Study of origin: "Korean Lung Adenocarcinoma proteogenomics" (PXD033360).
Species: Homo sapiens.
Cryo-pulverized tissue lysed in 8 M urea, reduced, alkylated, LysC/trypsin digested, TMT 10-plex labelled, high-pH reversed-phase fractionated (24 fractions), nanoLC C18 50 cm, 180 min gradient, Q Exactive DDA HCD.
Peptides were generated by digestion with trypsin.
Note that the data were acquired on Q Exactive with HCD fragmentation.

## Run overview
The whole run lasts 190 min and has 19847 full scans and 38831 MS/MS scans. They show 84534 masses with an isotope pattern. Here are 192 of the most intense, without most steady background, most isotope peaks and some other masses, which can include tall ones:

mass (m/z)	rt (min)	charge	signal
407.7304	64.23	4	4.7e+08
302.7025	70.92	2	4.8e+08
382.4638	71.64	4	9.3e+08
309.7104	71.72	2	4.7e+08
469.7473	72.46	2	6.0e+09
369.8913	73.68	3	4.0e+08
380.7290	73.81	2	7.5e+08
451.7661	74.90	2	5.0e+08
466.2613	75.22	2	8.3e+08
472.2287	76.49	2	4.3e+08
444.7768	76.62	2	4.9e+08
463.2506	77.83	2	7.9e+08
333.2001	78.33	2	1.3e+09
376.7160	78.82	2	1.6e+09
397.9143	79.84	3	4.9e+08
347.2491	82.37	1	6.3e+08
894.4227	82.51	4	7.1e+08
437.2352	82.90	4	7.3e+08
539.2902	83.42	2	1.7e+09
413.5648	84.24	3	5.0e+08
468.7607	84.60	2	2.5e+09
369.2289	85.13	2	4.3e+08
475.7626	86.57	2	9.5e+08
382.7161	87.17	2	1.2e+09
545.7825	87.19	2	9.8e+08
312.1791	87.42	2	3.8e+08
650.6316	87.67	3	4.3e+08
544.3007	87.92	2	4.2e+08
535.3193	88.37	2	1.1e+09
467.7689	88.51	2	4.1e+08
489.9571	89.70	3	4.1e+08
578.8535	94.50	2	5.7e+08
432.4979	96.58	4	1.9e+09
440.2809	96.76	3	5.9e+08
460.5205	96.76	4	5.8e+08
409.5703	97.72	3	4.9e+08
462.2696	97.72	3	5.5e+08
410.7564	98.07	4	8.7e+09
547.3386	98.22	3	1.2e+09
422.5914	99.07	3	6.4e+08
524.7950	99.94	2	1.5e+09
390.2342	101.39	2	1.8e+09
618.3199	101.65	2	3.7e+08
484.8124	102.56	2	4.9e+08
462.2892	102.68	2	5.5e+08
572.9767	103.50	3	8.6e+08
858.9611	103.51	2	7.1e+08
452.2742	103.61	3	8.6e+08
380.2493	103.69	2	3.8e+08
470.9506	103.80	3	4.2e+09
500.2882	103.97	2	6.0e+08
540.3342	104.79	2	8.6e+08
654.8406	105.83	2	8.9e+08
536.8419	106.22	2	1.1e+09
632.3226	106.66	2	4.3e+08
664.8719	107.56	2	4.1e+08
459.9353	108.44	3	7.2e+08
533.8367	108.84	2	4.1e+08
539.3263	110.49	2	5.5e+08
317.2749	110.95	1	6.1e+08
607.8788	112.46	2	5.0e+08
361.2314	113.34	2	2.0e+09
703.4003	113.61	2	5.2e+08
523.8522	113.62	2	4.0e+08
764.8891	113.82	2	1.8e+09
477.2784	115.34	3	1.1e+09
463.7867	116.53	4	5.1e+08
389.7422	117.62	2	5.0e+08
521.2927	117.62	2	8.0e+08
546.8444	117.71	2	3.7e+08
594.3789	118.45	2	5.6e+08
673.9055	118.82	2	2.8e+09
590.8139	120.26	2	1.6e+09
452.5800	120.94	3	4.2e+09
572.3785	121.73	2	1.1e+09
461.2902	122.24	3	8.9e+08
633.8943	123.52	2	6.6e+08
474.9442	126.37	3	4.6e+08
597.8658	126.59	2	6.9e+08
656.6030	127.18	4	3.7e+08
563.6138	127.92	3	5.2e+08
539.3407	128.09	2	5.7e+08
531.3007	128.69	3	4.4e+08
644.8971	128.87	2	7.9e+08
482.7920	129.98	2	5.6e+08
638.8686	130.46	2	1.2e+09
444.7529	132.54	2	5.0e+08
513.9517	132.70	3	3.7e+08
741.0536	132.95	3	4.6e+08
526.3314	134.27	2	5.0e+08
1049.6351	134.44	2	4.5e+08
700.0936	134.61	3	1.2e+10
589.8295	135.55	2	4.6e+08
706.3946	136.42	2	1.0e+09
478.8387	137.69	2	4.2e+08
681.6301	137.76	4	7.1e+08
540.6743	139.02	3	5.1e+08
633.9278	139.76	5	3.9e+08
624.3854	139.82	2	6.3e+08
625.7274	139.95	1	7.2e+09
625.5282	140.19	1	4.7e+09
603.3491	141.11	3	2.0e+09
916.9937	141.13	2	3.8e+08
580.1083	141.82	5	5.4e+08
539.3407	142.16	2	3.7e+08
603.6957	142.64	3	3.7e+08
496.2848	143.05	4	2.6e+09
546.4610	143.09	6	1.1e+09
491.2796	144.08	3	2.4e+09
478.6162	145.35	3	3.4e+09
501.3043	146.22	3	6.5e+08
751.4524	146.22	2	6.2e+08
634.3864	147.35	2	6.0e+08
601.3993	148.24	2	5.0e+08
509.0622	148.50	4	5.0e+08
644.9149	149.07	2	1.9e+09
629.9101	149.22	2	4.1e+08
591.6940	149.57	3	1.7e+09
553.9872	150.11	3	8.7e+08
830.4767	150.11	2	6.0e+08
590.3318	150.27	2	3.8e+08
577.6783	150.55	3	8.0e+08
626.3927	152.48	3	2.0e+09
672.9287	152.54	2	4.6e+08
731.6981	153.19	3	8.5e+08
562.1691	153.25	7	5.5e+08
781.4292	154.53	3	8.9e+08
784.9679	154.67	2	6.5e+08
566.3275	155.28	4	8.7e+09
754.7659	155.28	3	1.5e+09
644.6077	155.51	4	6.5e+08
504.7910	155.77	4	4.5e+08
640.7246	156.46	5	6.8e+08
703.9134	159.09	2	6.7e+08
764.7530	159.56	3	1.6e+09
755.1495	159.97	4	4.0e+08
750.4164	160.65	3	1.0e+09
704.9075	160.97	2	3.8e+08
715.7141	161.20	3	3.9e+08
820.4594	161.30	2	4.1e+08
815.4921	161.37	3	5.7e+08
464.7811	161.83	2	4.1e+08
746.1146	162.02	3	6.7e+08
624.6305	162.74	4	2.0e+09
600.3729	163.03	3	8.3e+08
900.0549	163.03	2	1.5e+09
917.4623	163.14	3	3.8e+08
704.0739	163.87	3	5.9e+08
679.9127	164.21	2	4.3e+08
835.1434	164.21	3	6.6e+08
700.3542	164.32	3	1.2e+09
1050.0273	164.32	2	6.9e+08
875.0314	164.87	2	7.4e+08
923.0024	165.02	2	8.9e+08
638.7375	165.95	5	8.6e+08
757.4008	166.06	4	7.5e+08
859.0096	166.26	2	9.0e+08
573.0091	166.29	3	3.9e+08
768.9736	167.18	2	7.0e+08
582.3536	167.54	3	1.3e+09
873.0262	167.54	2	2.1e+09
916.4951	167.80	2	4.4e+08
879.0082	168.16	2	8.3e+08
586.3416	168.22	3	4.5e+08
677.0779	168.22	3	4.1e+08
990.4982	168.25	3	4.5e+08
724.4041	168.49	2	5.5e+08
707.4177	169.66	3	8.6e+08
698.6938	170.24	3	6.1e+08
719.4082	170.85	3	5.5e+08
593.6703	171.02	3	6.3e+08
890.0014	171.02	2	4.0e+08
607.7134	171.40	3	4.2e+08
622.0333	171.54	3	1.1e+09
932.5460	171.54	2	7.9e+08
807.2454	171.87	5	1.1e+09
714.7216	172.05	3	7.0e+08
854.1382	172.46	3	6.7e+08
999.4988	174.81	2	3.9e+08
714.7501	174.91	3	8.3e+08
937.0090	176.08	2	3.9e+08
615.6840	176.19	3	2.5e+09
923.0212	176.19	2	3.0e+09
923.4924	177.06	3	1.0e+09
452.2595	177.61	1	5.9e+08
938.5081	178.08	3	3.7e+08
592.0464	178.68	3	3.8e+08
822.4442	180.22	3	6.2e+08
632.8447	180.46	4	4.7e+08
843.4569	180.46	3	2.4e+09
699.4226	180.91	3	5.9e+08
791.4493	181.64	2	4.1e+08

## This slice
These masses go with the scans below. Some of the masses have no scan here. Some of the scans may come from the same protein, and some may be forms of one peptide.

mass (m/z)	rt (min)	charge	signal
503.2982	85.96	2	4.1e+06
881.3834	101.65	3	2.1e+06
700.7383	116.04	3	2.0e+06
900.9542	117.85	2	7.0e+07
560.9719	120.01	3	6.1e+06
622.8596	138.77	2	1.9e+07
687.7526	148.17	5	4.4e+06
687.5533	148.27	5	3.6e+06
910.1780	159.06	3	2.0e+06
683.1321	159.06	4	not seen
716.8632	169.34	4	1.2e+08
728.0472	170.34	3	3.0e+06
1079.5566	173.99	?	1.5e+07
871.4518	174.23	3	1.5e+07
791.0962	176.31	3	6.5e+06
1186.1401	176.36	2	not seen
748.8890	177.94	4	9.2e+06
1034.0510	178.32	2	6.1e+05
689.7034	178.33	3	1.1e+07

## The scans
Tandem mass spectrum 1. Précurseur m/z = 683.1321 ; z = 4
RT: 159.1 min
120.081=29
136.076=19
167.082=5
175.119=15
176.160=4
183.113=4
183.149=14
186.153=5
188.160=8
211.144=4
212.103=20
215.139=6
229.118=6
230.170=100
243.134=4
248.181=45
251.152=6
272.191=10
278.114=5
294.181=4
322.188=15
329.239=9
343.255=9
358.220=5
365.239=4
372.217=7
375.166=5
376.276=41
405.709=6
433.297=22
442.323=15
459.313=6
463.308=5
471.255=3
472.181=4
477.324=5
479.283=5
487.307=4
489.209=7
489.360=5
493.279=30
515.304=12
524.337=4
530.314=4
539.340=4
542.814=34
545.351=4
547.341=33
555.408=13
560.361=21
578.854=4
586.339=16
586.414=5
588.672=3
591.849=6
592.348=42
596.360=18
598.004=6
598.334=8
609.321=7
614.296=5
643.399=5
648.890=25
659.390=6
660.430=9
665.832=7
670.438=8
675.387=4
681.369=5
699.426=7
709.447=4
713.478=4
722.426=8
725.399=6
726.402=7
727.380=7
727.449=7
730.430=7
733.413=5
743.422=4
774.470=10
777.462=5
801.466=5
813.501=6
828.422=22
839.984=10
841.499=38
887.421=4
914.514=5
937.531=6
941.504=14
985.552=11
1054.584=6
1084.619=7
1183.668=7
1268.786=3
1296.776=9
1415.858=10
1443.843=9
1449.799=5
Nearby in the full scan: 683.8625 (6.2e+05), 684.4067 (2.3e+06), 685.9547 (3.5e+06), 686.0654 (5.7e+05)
Marked peaks:
  376.276 y1
  433.297 y2
  547.341 y3
  660.430 y4
  774.470 y5
  937.531 y6
  251.152 b2++
  743.422 b4
  372.217 b4++
  985.552 b6
  493.279 b6++
  1084.619 b7
  542.814 b7++
  592.348 b8++
  1296.776 b9
  648.890 b9++
  1443.843 b10
  722.426 b10++
  598.334 b13+++
  530.314 y3-NH3
  643.399 y4-NH3
  726.402 b4-NH3
  1268.786 a9
  120.081 F immonium
  136.076 Y immonium
  230.170 tag ion
Best candidate: [TMT6plex]-RDLEIEVVLFHPN[Deamidated]YNINGK[TMT6plex]
How sure: 0.65
Runners-up: [TMT6plex]-RDLEIEVVLFHPNYNINGK[TMT6plex] picked at isotope +1 (0.25)
The 1 Da shift has two readings: isotope or deamidation.
Source protein: Complement factor B (CFB, P00751)

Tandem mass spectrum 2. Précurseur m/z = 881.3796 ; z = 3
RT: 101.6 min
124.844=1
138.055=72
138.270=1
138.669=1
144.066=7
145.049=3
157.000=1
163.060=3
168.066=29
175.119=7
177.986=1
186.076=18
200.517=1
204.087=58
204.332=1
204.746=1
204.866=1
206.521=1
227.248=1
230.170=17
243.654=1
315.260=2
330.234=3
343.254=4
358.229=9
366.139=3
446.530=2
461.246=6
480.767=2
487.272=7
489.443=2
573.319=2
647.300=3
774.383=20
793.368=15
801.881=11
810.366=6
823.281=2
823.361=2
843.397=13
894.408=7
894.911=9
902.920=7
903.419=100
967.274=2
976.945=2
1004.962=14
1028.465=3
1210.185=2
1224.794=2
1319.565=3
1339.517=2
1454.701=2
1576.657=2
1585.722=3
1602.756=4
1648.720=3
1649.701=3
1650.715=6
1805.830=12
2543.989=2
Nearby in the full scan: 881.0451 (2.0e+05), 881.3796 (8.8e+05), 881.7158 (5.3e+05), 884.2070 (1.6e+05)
Marked peaks:
  175.119 y1
  461.246 y4
  358.229 b1
  487.272 b2
  647.300 b3
  810.366 b4
  1028.465 b6
  330.234 a1
  138.055 HexNAc fragment
  144.066 HexNAc fragment
  168.066 HexNAc-2H2O
  186.076 HexNAc-H2O
  204.087 HexNAc
  366.139 HexHexNAc
  801.881 Y0++
  903.419 Y1++
  1004.962 Y2++
  1602.756 Y0
  1805.830 Y1
  230.170 tag ion
Best candidate: [TMT6plex]-QEC[Carbamidomethyl]YAFNGTQR, glycosylated (about 1038 Da of glycan, composition uncertain), taking the precursor as the M+1 isotope peak
How sure: 0.90
Runners-up: -
Source protein: HLA class II histocompatibility antigen, DP beta 1 chain (HLA-DPB1, P04440)

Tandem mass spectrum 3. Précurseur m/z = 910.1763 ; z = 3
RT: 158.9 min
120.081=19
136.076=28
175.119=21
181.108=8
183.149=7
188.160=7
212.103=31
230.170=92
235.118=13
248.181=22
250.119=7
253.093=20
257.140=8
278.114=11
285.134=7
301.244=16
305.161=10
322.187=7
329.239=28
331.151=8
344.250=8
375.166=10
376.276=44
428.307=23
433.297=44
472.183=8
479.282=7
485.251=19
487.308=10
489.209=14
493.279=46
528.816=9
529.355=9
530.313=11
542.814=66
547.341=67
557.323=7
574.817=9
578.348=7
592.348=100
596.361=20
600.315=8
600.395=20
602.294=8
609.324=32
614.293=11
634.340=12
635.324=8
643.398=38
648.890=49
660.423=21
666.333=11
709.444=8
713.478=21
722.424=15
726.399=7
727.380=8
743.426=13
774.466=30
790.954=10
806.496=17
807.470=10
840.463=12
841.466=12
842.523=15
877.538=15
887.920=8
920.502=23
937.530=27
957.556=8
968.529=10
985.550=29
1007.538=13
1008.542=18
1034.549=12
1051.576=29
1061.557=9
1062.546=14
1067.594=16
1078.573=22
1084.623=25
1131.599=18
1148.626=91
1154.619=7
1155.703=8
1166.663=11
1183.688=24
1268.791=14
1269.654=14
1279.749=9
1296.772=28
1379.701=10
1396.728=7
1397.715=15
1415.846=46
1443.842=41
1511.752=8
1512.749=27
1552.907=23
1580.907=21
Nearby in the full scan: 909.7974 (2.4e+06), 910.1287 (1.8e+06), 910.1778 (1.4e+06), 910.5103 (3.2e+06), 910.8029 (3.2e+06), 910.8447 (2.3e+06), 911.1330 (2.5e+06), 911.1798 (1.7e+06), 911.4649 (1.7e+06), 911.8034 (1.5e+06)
Marked peaks:
  376.276 y1
  433.297 y2
  547.341 y3
  660.423 y4
  774.466 y5
  937.530 y6
  1051.576 y7
  1148.626 y8
  574.817 y8++
  743.426 b4
  985.550 b6
  493.279 b6++
  1084.623 b7
  542.814 b7++
  1183.688 b8
  592.348 b8++
  1296.772 b9
  648.890 b9++
  1443.842 b10
  722.424 b10++
  1580.907 b11
  790.954 b11++
  530.313 y3-NH3
  643.398 y4-NH3
  920.502 y6-NH3
  1034.549 y7-NH3
  1131.599 y8-NH3
  726.399 b4-NH3
  968.529 b6-NH3
  1067.594 b7-NH3
  1166.663 b8-NH3
  1279.749 b9-NH3
  957.556 a6
  1415.846 a10
  1552.907 a11
  212.103 internal PN
  235.118 internal HP
  250.119 internal NY-CO
  257.140 internal FH-CO
  278.114 internal NY
  285.134 internal FH
  375.166 internal PNY
  489.209 internal PNYN
  602.294 internal PNYNI
  120.081 F immonium
  136.076 Y immonium
  230.170 tag ion
Best candidate: [TMT6plex]-RDLEIEVVLFHPNYNINGK[TMT6plex]
How sure: 0.99
Runners-up: -
Source protein: Complement factor B (CFB, P00751)

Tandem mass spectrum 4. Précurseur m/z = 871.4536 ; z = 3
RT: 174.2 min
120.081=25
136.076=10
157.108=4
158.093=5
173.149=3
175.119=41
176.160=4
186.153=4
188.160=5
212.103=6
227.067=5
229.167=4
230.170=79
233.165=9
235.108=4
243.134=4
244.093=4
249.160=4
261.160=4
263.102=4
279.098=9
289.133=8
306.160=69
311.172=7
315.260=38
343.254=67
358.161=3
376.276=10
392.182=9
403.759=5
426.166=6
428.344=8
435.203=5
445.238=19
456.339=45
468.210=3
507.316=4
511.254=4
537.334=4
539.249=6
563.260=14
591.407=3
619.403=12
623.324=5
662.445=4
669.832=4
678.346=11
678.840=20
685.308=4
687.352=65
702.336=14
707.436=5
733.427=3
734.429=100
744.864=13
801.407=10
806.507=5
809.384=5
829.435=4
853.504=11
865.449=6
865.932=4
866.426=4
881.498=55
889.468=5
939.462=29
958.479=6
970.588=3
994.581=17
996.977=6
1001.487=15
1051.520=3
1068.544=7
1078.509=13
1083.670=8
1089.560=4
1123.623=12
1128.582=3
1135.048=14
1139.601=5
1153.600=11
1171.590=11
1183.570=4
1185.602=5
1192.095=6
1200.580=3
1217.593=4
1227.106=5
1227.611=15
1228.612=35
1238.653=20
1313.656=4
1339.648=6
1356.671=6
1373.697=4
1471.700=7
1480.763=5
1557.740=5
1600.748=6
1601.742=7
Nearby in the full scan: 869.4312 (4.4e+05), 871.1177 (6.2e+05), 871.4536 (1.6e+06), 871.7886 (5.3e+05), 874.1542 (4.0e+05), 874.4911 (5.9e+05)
Marked peaks:
  175.119 y1
  306.160 y2
  435.203 y3
  563.260 y4
  889.468 y7
  445.238 y7++
  623.324 y11++
  1373.697 y12
  687.352 y12++
  744.864 y13++
  809.384 y14++
  865.932 y15++
  939.462 y16++
  996.977 y17++
  1078.509 y18++
  1135.048 y19++
  343.254 b1
  456.339 b2
  619.403 b3
  734.429 b4
  881.498 b5
  994.581 b6
  1123.623 b7
  1238.653 b8
  1480.763 b11
  1153.600 b18++
  157.108 y1-H2O
  158.093 y1-NH3
  289.133 y2-NH3
  702.336 y5-NH3
  801.407 y6-NH3
  1001.487 y8-NH3
  1171.590 y10-NH3
  1228.612 y11-NH3
  1356.671 y12-NH3
  678.346 y12-H2O++
  678.840 y12-NH3++
  1471.700 y13-NH3
  1600.748 y14-NH3
  315.260 a1
  428.344 a2
  591.407 a3
  853.504 a5
  865.449 parent-NH3+++
  233.165 internal FI-CO
  235.108 internal DF-CO
  243.134 internal IE
  244.093 internal DQ
  261.160 internal FI
  263.102 internal DF
  279.098 internal YD
  358.161 internal IED
  392.182 internal IYD
  426.166 internal YDF
  539.249 internal IYDF
  120.081 F immonium
  136.076 Y immonium
  230.170 tag ion
  866.426 y15++ 13C
  1601.742 y14-NH3 13C
Best candidate: [TMT6plex]-LIYDFIEDQGGLEAVRQEMR picked at isotope +1
How sure: 0.99
Runners-up: -
Source protein: Actin nucleation-promoting factor WAS (WAS, P42768)

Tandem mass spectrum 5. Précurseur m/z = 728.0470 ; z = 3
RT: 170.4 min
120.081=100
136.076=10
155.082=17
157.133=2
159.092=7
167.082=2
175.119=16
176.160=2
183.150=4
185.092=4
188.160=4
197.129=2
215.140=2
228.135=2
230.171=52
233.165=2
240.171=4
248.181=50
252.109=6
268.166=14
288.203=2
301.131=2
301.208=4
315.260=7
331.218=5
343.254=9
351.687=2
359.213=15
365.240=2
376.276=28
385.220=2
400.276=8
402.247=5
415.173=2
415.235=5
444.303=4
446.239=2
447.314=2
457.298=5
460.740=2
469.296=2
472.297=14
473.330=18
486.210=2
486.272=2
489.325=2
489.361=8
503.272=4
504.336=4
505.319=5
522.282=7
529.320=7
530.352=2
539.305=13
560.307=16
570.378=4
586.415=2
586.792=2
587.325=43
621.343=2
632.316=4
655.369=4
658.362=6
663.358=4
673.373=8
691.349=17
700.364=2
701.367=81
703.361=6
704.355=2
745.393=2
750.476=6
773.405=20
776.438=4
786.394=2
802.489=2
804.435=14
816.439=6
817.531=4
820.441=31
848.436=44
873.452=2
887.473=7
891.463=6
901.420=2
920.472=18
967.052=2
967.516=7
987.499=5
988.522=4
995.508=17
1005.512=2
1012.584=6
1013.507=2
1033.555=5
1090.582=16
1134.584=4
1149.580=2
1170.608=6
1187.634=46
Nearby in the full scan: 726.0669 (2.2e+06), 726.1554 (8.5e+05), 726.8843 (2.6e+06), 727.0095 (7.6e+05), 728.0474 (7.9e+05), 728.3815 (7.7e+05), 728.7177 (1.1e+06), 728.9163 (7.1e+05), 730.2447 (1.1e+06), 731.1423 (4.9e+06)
Marked peaks:
  175.119 y1
  288.203 y2
  402.247 y3
  539.305 y4
  351.687 y5++
  773.405 y6
  920.472 y7
  460.740 y7++
  1033.555 y8
  1090.582 y9
  1187.634 y10
  359.213 b1
  472.297 b2
  587.325 b3
  701.367 b4
  848.436 b5
  995.508 b6
  1149.580 b8
  385.220 y3-NH3
  522.282 y4-NH3
  1170.608 y10-NH3
  331.218 a1
  444.303 a2
  673.373 a4
  820.441 a5
  967.516 a6
  155.082 internal PG
  228.135 internal NI
  252.109 internal HN
  268.166 internal PGL
  301.131 internal YH
  415.173 internal YHN
  415.235 internal FPGL
  486.210 internal AYHN
  486.272 internal PGLFA
  120.081 F immonium
  136.076 Y immonium
  230.171 tag ion
Best candidate: [TMT6plex]-EIDNFFPGLFAYHNIR
How sure: 0.99
Runners-up: -
Source protein: Protein phosphatase Slingshot homolog 1 (SSH1, Q8WYL5)

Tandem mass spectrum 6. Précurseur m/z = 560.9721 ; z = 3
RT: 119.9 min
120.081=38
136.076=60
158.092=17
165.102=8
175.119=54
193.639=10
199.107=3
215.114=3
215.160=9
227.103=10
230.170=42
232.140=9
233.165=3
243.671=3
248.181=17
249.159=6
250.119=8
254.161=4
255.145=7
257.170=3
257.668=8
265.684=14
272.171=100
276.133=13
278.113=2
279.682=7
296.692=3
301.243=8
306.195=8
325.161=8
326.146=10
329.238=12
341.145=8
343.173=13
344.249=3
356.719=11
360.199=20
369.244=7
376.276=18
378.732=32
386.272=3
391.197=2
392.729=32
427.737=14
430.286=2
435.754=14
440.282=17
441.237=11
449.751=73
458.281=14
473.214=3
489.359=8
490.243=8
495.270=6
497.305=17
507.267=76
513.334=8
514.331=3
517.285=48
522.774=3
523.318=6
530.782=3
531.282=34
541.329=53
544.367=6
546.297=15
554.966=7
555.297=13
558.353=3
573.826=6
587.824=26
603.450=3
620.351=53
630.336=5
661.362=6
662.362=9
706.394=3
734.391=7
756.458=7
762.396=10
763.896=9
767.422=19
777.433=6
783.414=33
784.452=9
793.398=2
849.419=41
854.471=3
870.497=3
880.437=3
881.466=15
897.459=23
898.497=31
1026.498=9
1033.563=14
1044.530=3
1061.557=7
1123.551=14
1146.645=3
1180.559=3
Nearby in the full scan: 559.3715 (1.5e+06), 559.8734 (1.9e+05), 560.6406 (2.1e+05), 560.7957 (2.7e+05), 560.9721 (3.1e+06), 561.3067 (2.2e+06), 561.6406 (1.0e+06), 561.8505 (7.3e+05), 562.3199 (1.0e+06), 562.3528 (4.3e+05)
Marked peaks:
  175.119 y1
  232.140 y2
  360.199 y3
  507.267 y4
  620.351 y5
  783.414 y6
  897.459 y7
  1026.498 y8
  1123.551 y9
  386.272 b1
  193.639 b1++
  558.353 b3
  279.682 b3++
  784.452 b5
  392.729 b5++
  898.497 b6
  449.751 b6++
  1061.557 b7
  531.282 b7++
  587.824 b8++
  661.362 b9++
  158.092 y1-NH3
  215.114 y2-NH3
  343.173 y3-NH3
  490.243 y4-NH3
  880.437 y7-NH3
  440.282 b2-NH3
  541.329 b3-NH3
  767.422 b5-NH3
  881.466 b6-NH3
  441.237 b6-NH3++
  1044.530 b7-NH3
  522.774 b7-NH3++
  756.458 a5
  870.497 a6
  1033.563 a7
  554.966 parent-H2O+++
  555.297 parent-NH3+++
  199.107 internal TP
  227.103 internal PE
  250.119 internal NY-CO
  276.133 internal FQ
  278.113 internal NY
  341.145 internal PEN
  391.197 internal NYL
  120.081 F immonium
  136.076 Y immonium
  230.170 tag ion
Best candidate: [TMT6plex]-RATPENYLFQGR
How sure: 0.99
Runners-up: -
Source protein: HLA class II histocompatibility antigen, DP beta 1 chain (HLA-DPB1, P04440)

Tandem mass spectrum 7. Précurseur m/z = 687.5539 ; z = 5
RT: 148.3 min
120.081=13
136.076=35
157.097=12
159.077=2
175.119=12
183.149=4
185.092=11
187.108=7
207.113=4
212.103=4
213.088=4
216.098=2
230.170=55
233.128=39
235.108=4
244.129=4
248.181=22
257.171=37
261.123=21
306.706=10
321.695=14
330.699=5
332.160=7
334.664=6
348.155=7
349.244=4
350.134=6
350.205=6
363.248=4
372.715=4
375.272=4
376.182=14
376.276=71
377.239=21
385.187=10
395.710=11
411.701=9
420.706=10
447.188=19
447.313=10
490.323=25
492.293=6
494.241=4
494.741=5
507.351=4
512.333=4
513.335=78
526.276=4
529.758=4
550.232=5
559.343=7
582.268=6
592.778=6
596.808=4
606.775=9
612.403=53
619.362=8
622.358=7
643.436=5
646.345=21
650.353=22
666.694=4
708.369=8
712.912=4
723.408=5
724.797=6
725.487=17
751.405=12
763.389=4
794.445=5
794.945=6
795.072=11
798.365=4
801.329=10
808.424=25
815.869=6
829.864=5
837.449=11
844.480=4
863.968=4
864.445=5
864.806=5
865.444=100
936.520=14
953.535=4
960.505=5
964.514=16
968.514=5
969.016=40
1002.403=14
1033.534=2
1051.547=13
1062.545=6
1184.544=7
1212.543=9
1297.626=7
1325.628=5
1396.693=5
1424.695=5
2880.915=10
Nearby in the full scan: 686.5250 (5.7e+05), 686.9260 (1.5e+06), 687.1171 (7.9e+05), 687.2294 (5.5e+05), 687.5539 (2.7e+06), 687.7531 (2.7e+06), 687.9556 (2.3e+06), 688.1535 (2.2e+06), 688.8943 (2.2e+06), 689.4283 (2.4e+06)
Marked peaks:
  376.276 y1
  513.335 y2
  257.171 y2++
  612.403 y3
  306.706 y3++
  725.487 y4
  363.248 y4++
  969.016 y16++
  646.345 y16+++
  708.369 y18+++
  795.072 y20+++
  377.239 b1
  490.323 b2
  650.353 b3
  751.405 b4
  808.424 b5
  865.444 b6
  964.514 b7
  1051.547 b8
  960.505 y16-NH3++
  1033.534 b8-H2O
  1212.543 b21-H2O++
  349.244 a1
  622.358 a3
  723.408 a4
  837.449 a6
  936.520 a7
  157.097 internal GV
  159.077 internal TG
  185.092 internal SP
  187.108 internal VS
  207.113 internal YA-CO
  212.103 internal PN
  213.088 internal DP
  216.098 internal NT
  233.128 internal PY-CO
  235.108 internal YA
  244.129 internal GVS
  261.123 internal PY
  332.160 internal PYA
  348.155 internal SPY
  350.134 internal YAD
  447.188 internal PYAD
  120.081 F immonium
  136.076 Y immonium
  230.170 tag ion
Best candidate: [TMT6plex]-FLC[Carbamidomethyl]TGGVSPYADPNTC[Carbamidomethyl]RGDSGGPLIVHK[TMT6plex]
How sure: 0.99
Runners-up: -
Source protein: Complement factor B (CFB, P00751)

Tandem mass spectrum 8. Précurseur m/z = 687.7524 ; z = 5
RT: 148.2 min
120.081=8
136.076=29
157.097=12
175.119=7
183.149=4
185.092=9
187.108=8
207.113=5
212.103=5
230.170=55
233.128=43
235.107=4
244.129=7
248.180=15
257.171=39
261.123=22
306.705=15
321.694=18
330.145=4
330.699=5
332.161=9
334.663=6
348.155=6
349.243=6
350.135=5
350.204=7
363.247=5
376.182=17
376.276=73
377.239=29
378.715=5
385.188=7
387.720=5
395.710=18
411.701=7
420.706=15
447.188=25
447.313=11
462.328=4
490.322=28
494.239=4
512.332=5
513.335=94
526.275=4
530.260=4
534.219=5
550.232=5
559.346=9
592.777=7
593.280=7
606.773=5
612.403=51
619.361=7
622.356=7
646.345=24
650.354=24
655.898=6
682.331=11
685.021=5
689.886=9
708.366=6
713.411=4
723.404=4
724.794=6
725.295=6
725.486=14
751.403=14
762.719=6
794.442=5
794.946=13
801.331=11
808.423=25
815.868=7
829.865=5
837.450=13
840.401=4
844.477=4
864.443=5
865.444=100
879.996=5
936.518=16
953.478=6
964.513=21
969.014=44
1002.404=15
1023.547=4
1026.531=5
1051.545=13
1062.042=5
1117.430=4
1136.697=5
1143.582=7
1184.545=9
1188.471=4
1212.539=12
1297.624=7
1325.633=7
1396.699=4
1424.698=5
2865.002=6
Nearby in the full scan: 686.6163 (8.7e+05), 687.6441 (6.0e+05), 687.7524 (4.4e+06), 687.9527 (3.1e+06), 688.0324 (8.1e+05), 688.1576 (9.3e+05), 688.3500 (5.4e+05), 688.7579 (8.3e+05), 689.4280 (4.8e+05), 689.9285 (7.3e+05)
Marked peaks:
  376.276 y1
  513.335 y2
  257.171 y2++
  612.403 y3
  306.705 y3++
  725.486 y4
  363.247 y4++
  1136.697 y9
  969.014 y16++
  646.345 y16+++
  1026.531 y17++
  1062.042 y18++
  708.366 y18+++
  1143.582 y19++
  762.719 y19+++
  377.239 b1
  490.322 b2
  650.354 b3
  751.403 b4
  808.423 b5
  865.444 b6
  964.513 b7
  1051.545 b8
  1212.539 b21-H2O++
  349.243 a1
  462.328 a2
  622.356 a3
  723.404 a4
  837.450 a6
  936.518 a7
  1023.547 a8
  157.097 internal GV
  185.092 internal SP
  187.108 internal VS
  207.113 internal YA-CO
  212.103 internal PN
  233.128 internal PY-CO
  235.107 internal YA
  244.129 internal GVS
  261.123 internal PY
  330.145 internal SPY-H2O
  332.161 internal PYA
  348.155 internal SPY
  350.135 internal YAD
  447.188 internal PYAD
  120.081 F immonium
  136.076 Y immonium
  230.170 tag ion
Best candidate: [TMT6plex]-FLC[Carbamidomethyl]TGGVSPYADPNTC[Carbamidomethyl]RGDSGGPLIVHK[TMT6plex] picked at isotope +1
How sure: 0.99
Runners-up: -
Source protein: Complement factor B (CFB, P00751)

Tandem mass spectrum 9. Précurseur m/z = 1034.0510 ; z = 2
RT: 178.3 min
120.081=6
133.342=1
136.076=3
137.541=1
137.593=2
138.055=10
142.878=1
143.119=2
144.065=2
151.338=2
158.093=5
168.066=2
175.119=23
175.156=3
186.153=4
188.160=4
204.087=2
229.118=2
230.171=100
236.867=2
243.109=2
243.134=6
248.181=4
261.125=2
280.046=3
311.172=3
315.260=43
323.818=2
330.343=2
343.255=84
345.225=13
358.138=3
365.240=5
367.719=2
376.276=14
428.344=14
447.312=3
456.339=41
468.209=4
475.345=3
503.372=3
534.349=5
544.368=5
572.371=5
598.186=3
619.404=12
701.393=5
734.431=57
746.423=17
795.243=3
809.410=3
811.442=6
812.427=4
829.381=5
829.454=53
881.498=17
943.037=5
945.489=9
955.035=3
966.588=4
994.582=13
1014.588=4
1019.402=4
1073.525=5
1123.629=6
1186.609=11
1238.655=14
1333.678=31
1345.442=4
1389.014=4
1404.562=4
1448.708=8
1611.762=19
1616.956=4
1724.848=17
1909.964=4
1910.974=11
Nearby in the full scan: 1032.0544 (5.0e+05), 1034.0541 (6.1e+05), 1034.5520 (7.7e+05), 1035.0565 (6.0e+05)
Marked peaks:
  175.119 y1
  345.225 y3
  701.393 y7
  829.454 y8
  1073.525 y10
  1186.609 y11
  1333.678 y12
  1448.708 y13
  1611.762 y14
  1724.848 y15
  343.255 b1
  456.339 b2
  619.404 b3
  734.431 b4
  881.498 b5
  994.582 b6
  1123.629 b7
  1238.655 b8
  158.093 y1-NH3
  811.442 y8-H2O
  812.427 y8-NH3
  315.260 a1
  428.344 a2
  966.588 a6
  243.109 internal QGG
  243.134 internal IE
  358.138 internal DQGG
  120.081 F immonium
  136.076 Y immonium
  230.171 tag ion
Best candidate: [TMT6plex]-LIYDFIEDQGGLEAVR
How sure: 0.99
Runners-up: -
Source protein: Actin nucleation-promoting factor WAS (WAS, P42768)

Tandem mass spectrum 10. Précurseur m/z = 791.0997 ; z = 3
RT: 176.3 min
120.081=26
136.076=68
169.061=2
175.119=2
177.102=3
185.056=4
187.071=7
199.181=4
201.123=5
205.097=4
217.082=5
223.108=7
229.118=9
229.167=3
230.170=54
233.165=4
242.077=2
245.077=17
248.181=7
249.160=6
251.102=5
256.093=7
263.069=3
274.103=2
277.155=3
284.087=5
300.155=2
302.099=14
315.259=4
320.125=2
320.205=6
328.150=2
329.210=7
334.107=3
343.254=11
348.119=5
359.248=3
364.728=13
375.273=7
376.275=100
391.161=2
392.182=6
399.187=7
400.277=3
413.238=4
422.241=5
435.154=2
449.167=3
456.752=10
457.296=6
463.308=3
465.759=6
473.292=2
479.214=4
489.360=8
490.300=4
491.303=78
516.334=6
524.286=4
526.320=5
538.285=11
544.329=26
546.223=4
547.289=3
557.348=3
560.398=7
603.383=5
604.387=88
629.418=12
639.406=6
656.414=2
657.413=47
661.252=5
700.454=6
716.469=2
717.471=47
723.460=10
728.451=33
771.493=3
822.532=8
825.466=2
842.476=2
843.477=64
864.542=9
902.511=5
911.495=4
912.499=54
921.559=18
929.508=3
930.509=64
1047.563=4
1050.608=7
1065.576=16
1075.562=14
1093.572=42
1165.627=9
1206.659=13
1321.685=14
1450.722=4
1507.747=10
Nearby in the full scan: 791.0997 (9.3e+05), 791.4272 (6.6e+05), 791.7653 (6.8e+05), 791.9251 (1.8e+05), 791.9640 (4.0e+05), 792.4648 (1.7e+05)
Marked peaks:
  376.275 y1
  491.303 y2
  604.387 y3
  717.471 y4
  864.542 y5
  921.559 y6
  1050.608 y7
  1165.627 y8
  343.254 b1
  400.277 b2
  457.296 b3
  544.329 b4
  657.413 b5
  728.451 b6
  843.477 b7
  930.509 b8
  1093.572 b9
  1206.659 b10
  1321.685 b11
  1450.722 b12
  1507.747 b13
  359.248 y1-NH3
  473.292 y2-H2O
  526.320 b4-H2O
  639.406 b5-H2O
  825.466 b7-H2O
  912.499 b8-H2O
  1075.562 b9-H2O
  315.259 a1
  516.334 a4
  629.418 a5
  700.454 a6
  902.511 a8
  1065.576 a9
  177.102 internal GF-CO
  187.071 internal AD
  201.123 internal SL
  205.097 internal GF
  217.082 internal DE-CO
  223.108 internal SY-CO
  229.118 internal LD
  245.077 internal DE
  249.160 internal YL-CO
  251.102 internal SY
  256.093 internal ADS-H2O
  274.103 internal ADS
  277.155 internal YL
  284.087 internal DEG-H2O
  300.155 internal LAD
  302.099 internal DEG
  392.182 internal YLD
  449.167 internal DEGF
  479.214 internal DSYL
  120.081 F immonium
  136.076 Y immonium
  230.170 tag ion
Best candidate: [TMT6plex]-LGGSLADSYLDEGFLLDK[TMT6plex]
How sure: 0.99
Runners-up: -
Source protein: T-complex protein 1 subunit beta (CCT2, P78371)

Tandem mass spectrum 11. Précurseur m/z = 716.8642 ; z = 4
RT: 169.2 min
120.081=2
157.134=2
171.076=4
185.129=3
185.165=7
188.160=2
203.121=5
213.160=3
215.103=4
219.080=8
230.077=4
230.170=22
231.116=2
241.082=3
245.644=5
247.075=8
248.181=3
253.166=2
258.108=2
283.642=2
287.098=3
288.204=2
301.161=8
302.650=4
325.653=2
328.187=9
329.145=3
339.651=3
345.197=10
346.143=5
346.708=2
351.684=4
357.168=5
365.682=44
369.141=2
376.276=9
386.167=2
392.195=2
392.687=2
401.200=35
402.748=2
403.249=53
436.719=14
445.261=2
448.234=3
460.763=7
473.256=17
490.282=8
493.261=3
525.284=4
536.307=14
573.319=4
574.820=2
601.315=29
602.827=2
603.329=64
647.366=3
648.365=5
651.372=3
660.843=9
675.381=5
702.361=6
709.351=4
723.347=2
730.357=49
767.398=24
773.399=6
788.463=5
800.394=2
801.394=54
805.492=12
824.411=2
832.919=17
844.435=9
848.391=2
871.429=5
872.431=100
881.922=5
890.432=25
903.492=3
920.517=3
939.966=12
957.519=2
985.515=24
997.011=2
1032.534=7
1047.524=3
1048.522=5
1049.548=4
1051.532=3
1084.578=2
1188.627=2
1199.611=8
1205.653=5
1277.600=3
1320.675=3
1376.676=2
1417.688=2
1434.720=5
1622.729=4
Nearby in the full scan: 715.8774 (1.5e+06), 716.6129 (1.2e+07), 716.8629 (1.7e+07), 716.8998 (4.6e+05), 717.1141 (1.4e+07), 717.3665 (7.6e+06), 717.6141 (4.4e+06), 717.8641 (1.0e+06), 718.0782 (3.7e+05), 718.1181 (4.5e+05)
Marked peaks: none
Best candidate: no reliable match

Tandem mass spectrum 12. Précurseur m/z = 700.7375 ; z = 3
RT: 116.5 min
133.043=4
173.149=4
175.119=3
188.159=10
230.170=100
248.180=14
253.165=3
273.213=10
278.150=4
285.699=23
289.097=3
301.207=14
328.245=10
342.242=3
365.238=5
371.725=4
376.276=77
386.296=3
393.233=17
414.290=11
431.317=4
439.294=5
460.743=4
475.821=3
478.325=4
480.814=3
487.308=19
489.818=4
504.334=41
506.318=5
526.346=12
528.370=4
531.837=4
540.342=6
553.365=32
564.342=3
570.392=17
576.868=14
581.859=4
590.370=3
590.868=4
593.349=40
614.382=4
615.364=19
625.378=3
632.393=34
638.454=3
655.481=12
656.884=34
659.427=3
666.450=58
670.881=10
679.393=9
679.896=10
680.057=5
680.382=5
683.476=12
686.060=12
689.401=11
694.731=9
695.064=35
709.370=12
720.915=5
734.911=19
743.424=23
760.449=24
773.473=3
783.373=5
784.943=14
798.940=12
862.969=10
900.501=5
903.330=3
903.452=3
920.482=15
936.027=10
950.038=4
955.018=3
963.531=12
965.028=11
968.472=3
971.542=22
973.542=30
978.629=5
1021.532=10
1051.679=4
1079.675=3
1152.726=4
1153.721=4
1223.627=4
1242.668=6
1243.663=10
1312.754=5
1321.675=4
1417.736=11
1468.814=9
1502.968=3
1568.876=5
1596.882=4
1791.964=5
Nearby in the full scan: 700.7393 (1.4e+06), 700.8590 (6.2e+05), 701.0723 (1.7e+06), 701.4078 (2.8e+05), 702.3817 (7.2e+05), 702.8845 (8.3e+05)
Marked peaks:
  376.276 y1
  504.334 y2
  632.393 y3
  760.449 y4
  920.482 y5
  460.743 y5++
  1021.532 y6
  1223.627 y8
  1417.736 y10
  709.370 y10++
  900.501 y13++
  301.207 b1
  414.290 b2
  570.392 b3
  285.699 b3++
  683.476 b4
  342.242 b4++
  439.294 b6++
  978.629 b7
  489.818 b7++
  1079.675 b8
  540.342 b8++
  590.868 b9++
  670.881 b10++
  1468.814 b11
  734.911 b11++
  1596.882 b12
  798.940 b12++
  862.969 b13++
  487.308 y2-NH3
  614.382 y3-H2O
  615.364 y3-NH3
  743.424 y4-NH3
  903.452 y5-NH3
  553.365 b3-NH3
  666.450 b4-NH3
  480.814 b7-H2O++
  581.859 b9-H2O++
  273.213 a1
  386.296 a2
  655.481 a4
  1051.679 a8
  1568.876 a12
  694.731 parent-H2O+++
  695.064 parent-NH3+++
  289.097 internal C[Carbamidomethyl]Q
  133.043 C(cam) immonium
  230.170 tag ion
Best candidate: [TMT6plex]-ALRLPPTTTC[Carbamidomethyl]QQQK[TMT6plex]
How sure: 0.99
Runners-up: -
Source protein: Complement factor B (CFB, P00751)

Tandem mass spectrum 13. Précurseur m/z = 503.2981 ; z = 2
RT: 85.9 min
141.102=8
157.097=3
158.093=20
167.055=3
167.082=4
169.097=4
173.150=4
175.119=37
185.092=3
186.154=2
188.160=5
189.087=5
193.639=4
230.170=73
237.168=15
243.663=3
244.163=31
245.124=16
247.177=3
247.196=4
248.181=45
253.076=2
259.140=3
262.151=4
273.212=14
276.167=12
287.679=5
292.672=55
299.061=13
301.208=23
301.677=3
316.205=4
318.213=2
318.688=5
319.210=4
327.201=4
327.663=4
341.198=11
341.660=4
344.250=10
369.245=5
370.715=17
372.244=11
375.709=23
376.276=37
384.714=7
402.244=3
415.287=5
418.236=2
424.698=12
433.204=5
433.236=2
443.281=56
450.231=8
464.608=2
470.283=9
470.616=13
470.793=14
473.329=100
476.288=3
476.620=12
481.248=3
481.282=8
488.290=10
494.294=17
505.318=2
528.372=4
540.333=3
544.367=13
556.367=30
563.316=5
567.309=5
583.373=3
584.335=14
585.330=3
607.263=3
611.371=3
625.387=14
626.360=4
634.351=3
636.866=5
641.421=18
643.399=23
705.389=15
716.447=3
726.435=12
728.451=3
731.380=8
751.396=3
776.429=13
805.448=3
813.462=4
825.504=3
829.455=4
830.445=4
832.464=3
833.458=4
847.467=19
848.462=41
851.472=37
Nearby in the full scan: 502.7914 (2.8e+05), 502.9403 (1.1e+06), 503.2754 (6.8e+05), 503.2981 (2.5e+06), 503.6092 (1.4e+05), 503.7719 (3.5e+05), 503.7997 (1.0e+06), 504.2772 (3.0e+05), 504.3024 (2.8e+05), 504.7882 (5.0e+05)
Marked peaks:
  175.119 y1
  262.151 y2
  450.231 y4
  563.316 y5
  634.351 y6
  705.389 y7
  301.208 b1
  372.244 b2
  443.281 b3
  556.367 b4
  643.399 b5
  158.093 y1-NH3
  245.124 y2-NH3
  433.204 y4-NH3
  625.387 b5-H2O
  726.435 b6-H2O
  813.462 b7-H2O
  273.212 a1
  344.250 a2
  415.287 a3
  528.372 a4
  494.294 parent-H2O++
  230.170 tag ion
Best candidate: [TMT6plex]-AAAISTSR
How sure: 0.99
Runners-up: -
Source protein: Protein SDA1 homolog (SDAD1, Q9NVU7)

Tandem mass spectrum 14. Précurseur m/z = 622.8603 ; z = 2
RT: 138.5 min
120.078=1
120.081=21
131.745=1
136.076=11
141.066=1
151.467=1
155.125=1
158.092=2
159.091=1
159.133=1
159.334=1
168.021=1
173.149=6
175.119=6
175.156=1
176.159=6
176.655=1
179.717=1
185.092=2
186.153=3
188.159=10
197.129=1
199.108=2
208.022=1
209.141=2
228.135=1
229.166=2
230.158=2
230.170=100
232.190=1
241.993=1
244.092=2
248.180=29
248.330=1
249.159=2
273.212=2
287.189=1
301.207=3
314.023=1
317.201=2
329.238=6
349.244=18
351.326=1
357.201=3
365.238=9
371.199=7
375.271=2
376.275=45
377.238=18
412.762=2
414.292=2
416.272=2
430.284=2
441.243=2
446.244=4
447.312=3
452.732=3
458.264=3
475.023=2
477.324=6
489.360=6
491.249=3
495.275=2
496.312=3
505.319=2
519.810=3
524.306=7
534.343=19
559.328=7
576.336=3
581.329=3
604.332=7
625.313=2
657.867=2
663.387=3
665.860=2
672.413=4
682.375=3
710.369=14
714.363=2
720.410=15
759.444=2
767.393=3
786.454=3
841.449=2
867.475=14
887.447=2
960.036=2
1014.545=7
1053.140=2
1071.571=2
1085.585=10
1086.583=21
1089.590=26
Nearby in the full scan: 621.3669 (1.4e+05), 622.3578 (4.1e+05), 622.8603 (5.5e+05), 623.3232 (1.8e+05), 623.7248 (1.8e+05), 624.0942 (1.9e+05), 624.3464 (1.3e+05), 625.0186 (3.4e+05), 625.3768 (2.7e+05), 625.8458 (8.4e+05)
Marked peaks: none
Best candidate: no reliable match

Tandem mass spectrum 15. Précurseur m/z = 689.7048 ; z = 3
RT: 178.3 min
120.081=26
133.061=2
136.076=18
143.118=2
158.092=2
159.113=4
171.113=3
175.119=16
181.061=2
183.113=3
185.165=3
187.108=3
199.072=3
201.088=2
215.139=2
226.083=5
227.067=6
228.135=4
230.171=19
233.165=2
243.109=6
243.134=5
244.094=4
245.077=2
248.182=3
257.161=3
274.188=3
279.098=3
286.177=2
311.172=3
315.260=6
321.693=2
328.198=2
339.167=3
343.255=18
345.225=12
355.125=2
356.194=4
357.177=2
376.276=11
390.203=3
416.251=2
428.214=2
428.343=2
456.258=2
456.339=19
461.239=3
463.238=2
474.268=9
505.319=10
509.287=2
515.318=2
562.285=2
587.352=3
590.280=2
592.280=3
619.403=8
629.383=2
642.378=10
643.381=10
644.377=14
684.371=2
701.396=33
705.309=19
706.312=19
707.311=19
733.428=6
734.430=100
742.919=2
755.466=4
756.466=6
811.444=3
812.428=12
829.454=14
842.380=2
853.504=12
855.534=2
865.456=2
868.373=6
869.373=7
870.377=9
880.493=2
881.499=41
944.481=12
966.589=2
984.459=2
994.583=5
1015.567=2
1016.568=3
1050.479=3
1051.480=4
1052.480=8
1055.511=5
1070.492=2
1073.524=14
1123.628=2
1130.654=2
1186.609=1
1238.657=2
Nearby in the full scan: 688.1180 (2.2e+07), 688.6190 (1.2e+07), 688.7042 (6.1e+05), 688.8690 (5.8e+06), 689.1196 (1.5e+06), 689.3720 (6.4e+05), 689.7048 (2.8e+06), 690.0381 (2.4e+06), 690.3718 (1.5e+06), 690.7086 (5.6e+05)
The same neutral mass as scan 9, in a different charge state and at about the same time. The peaks in common include that scan's b7, b8, y1, y3, y7, y8, y10 and y11.
Marked peaks:
  175.119 y1
  274.188 y2
  345.225 y3
  474.268 y4
  587.352 y5
  644.377 y6
  701.396 y7
  829.454 y8
  944.481 y9
  1073.524 y10
  1186.609 y11
  343.255 b1
  456.339 b2
  619.403 b3
  734.430 b4
  881.499 b5
  994.583 b6
  1123.628 b7
  1238.657 b8
  158.092 y1-NH3
  257.161 y2-NH3
  328.198 y3-NH3
  456.258 y4-H2O
  684.371 y7-NH3
  811.444 y8-H2O
  812.428 y8-NH3
  1055.511 y10-H2O
  315.260 a1
  428.343 a2
  853.504 a5
  966.589 a6
  143.118 internal GL-CO
  171.113 internal GL
  201.088 internal EA
  215.139 internal IE-CO
  227.067 internal ED-H2O
  228.135 internal GGL
  243.109 internal QGG
  243.134 internal IE
  244.094 internal DQ
  245.077 internal ED
  279.098 internal YD
  356.194 internal QGGL
  357.177 internal GGLE
  390.203 internal FIE
  120.081 F immonium
  136.076 Y immonium
  230.171 tag ion
Best candidate: [TMT6plex]-LIYDFIEDQGGLEAVR
How sure: 0.99
Runners-up: -
Source protein: Actin nucleation-promoting factor WAS (WAS, P42768)

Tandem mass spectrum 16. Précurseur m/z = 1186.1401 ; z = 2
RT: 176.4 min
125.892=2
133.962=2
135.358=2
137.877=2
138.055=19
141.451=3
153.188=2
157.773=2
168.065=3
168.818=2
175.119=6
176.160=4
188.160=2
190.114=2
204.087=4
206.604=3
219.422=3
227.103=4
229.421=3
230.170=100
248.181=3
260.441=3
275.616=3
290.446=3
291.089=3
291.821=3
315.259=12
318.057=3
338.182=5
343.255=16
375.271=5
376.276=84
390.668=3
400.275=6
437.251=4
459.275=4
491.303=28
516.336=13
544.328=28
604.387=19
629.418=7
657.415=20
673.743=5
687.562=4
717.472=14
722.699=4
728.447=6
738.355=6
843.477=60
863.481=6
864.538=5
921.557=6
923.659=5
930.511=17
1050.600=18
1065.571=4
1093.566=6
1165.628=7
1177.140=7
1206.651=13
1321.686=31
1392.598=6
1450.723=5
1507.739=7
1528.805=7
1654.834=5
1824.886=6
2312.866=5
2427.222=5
The same neutral mass as scan 10, at another charge and at about the same time. The peaks in common include scan 10's y1, y2, y3, y4, y5, y6, y7 and y8.
Marked peaks:
  376.276 y1
  491.303 y2
  604.387 y3
  717.472 y4
  864.538 y5
  921.557 y6
  1050.600 y7
  1165.628 y8
  1528.805 y11
  343.255 b1
  400.275 b2
  544.328 b4
  657.415 b5
  728.447 b6
  843.477 b7
  930.511 b8
  1093.566 b9
  1206.651 b10
  1321.686 b11
  1450.723 b12
  1507.739 b13
  1654.834 b14
  315.259 a1
  516.336 a4
  629.418 a5
  1065.571 a9
  1177.140 parent-H2O++
  230.170 tag ion
Best candidate: [TMT6plex]-LGGSLADSYLDEGFLLDK[TMT6plex]
How sure: 0.99
Runners-up: -
Source protein: T-complex protein 1 subunit beta (CCT2, P78371)

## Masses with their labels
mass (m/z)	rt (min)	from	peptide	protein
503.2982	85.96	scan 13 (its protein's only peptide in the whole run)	[TMT6plex]-AAAISTSR	SDAD1 (rests on one peptide)
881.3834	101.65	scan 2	[TMT6plex]-QEC[Carbamidomethyl]YAFNGTQR, glycosylated (about 1038 Da of glycan, composition uncertain), taking the precursor as the M+1 isotope peak	HLA-DPB1
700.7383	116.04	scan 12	[TMT6plex]-ALRLPPTTTC[Carbamidomethyl]QQQK[TMT6plex]	CFB
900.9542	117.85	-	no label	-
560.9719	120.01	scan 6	[TMT6plex]-RATPENYLFQGR	HLA-DPB1
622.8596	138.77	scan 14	no label	-
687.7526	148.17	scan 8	[TMT6plex]-FLC[Carbamidomethyl]TGGVSPYADPNTC[Carbamidomethyl]RGDSGGPLIVHK[TMT6plex] picked at isotope +1	CFB
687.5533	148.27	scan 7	[TMT6plex]-FLC[Carbamidomethyl]TGGVSPYADPNTC[Carbamidomethyl]RGDSGGPLIVHK[TMT6plex]	CFB
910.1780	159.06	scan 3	[TMT6plex]-RDLEIEVVLFHPNYNINGK[TMT6plex]	CFB
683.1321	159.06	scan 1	[TMT6plex]-RDLEIEVVLFHPN[Deamidated]YNINGK[TMT6plex] (uncertain)	CFB
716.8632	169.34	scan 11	no label	-
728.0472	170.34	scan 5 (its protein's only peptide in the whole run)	[TMT6plex]-EIDNFFPGLFAYHNIR	SSH1 (rests on one peptide)
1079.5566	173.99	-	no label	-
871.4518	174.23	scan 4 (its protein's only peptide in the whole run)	[TMT6plex]-LIYDFIEDQGGLEAVRQEMR picked at isotope +1	WAS (rests on one peptide)
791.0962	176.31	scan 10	[TMT6plex]-LGGSLADSYLDEGFLLDK[TMT6plex]	CCT2
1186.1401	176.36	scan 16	[TMT6plex]-LGGSLADSYLDEGFLLDK[TMT6plex]	CCT2
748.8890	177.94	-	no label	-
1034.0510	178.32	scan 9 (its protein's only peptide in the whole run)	[TMT6plex]-LIYDFIEDQGGLEAVR	WAS (rests on one peptide)
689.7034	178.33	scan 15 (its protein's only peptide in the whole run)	[TMT6plex]-LIYDFIEDQGGLEAVR	WAS (rests on one peptide)

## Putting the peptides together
- Scans 1, 3, 7, 8 and 12: 3 peptides of Complement factor B (CFB, P00751). These scans cover residues 546-564, 606-619 and 680-707 of its 764 residues.
- Scans 2 and 6: 2 peptides of HLA class II histocompatibility antigen, DP beta 1 chain (HLA-DPB1, P04440). These scans cover residues 30-52 of its 258 residues.
- Scans 4, 9 and 15: 2 peptides of Actin nucleation-promoting factor WAS (WAS, P42768). These scans cover residues 289-308 of its 502 residues.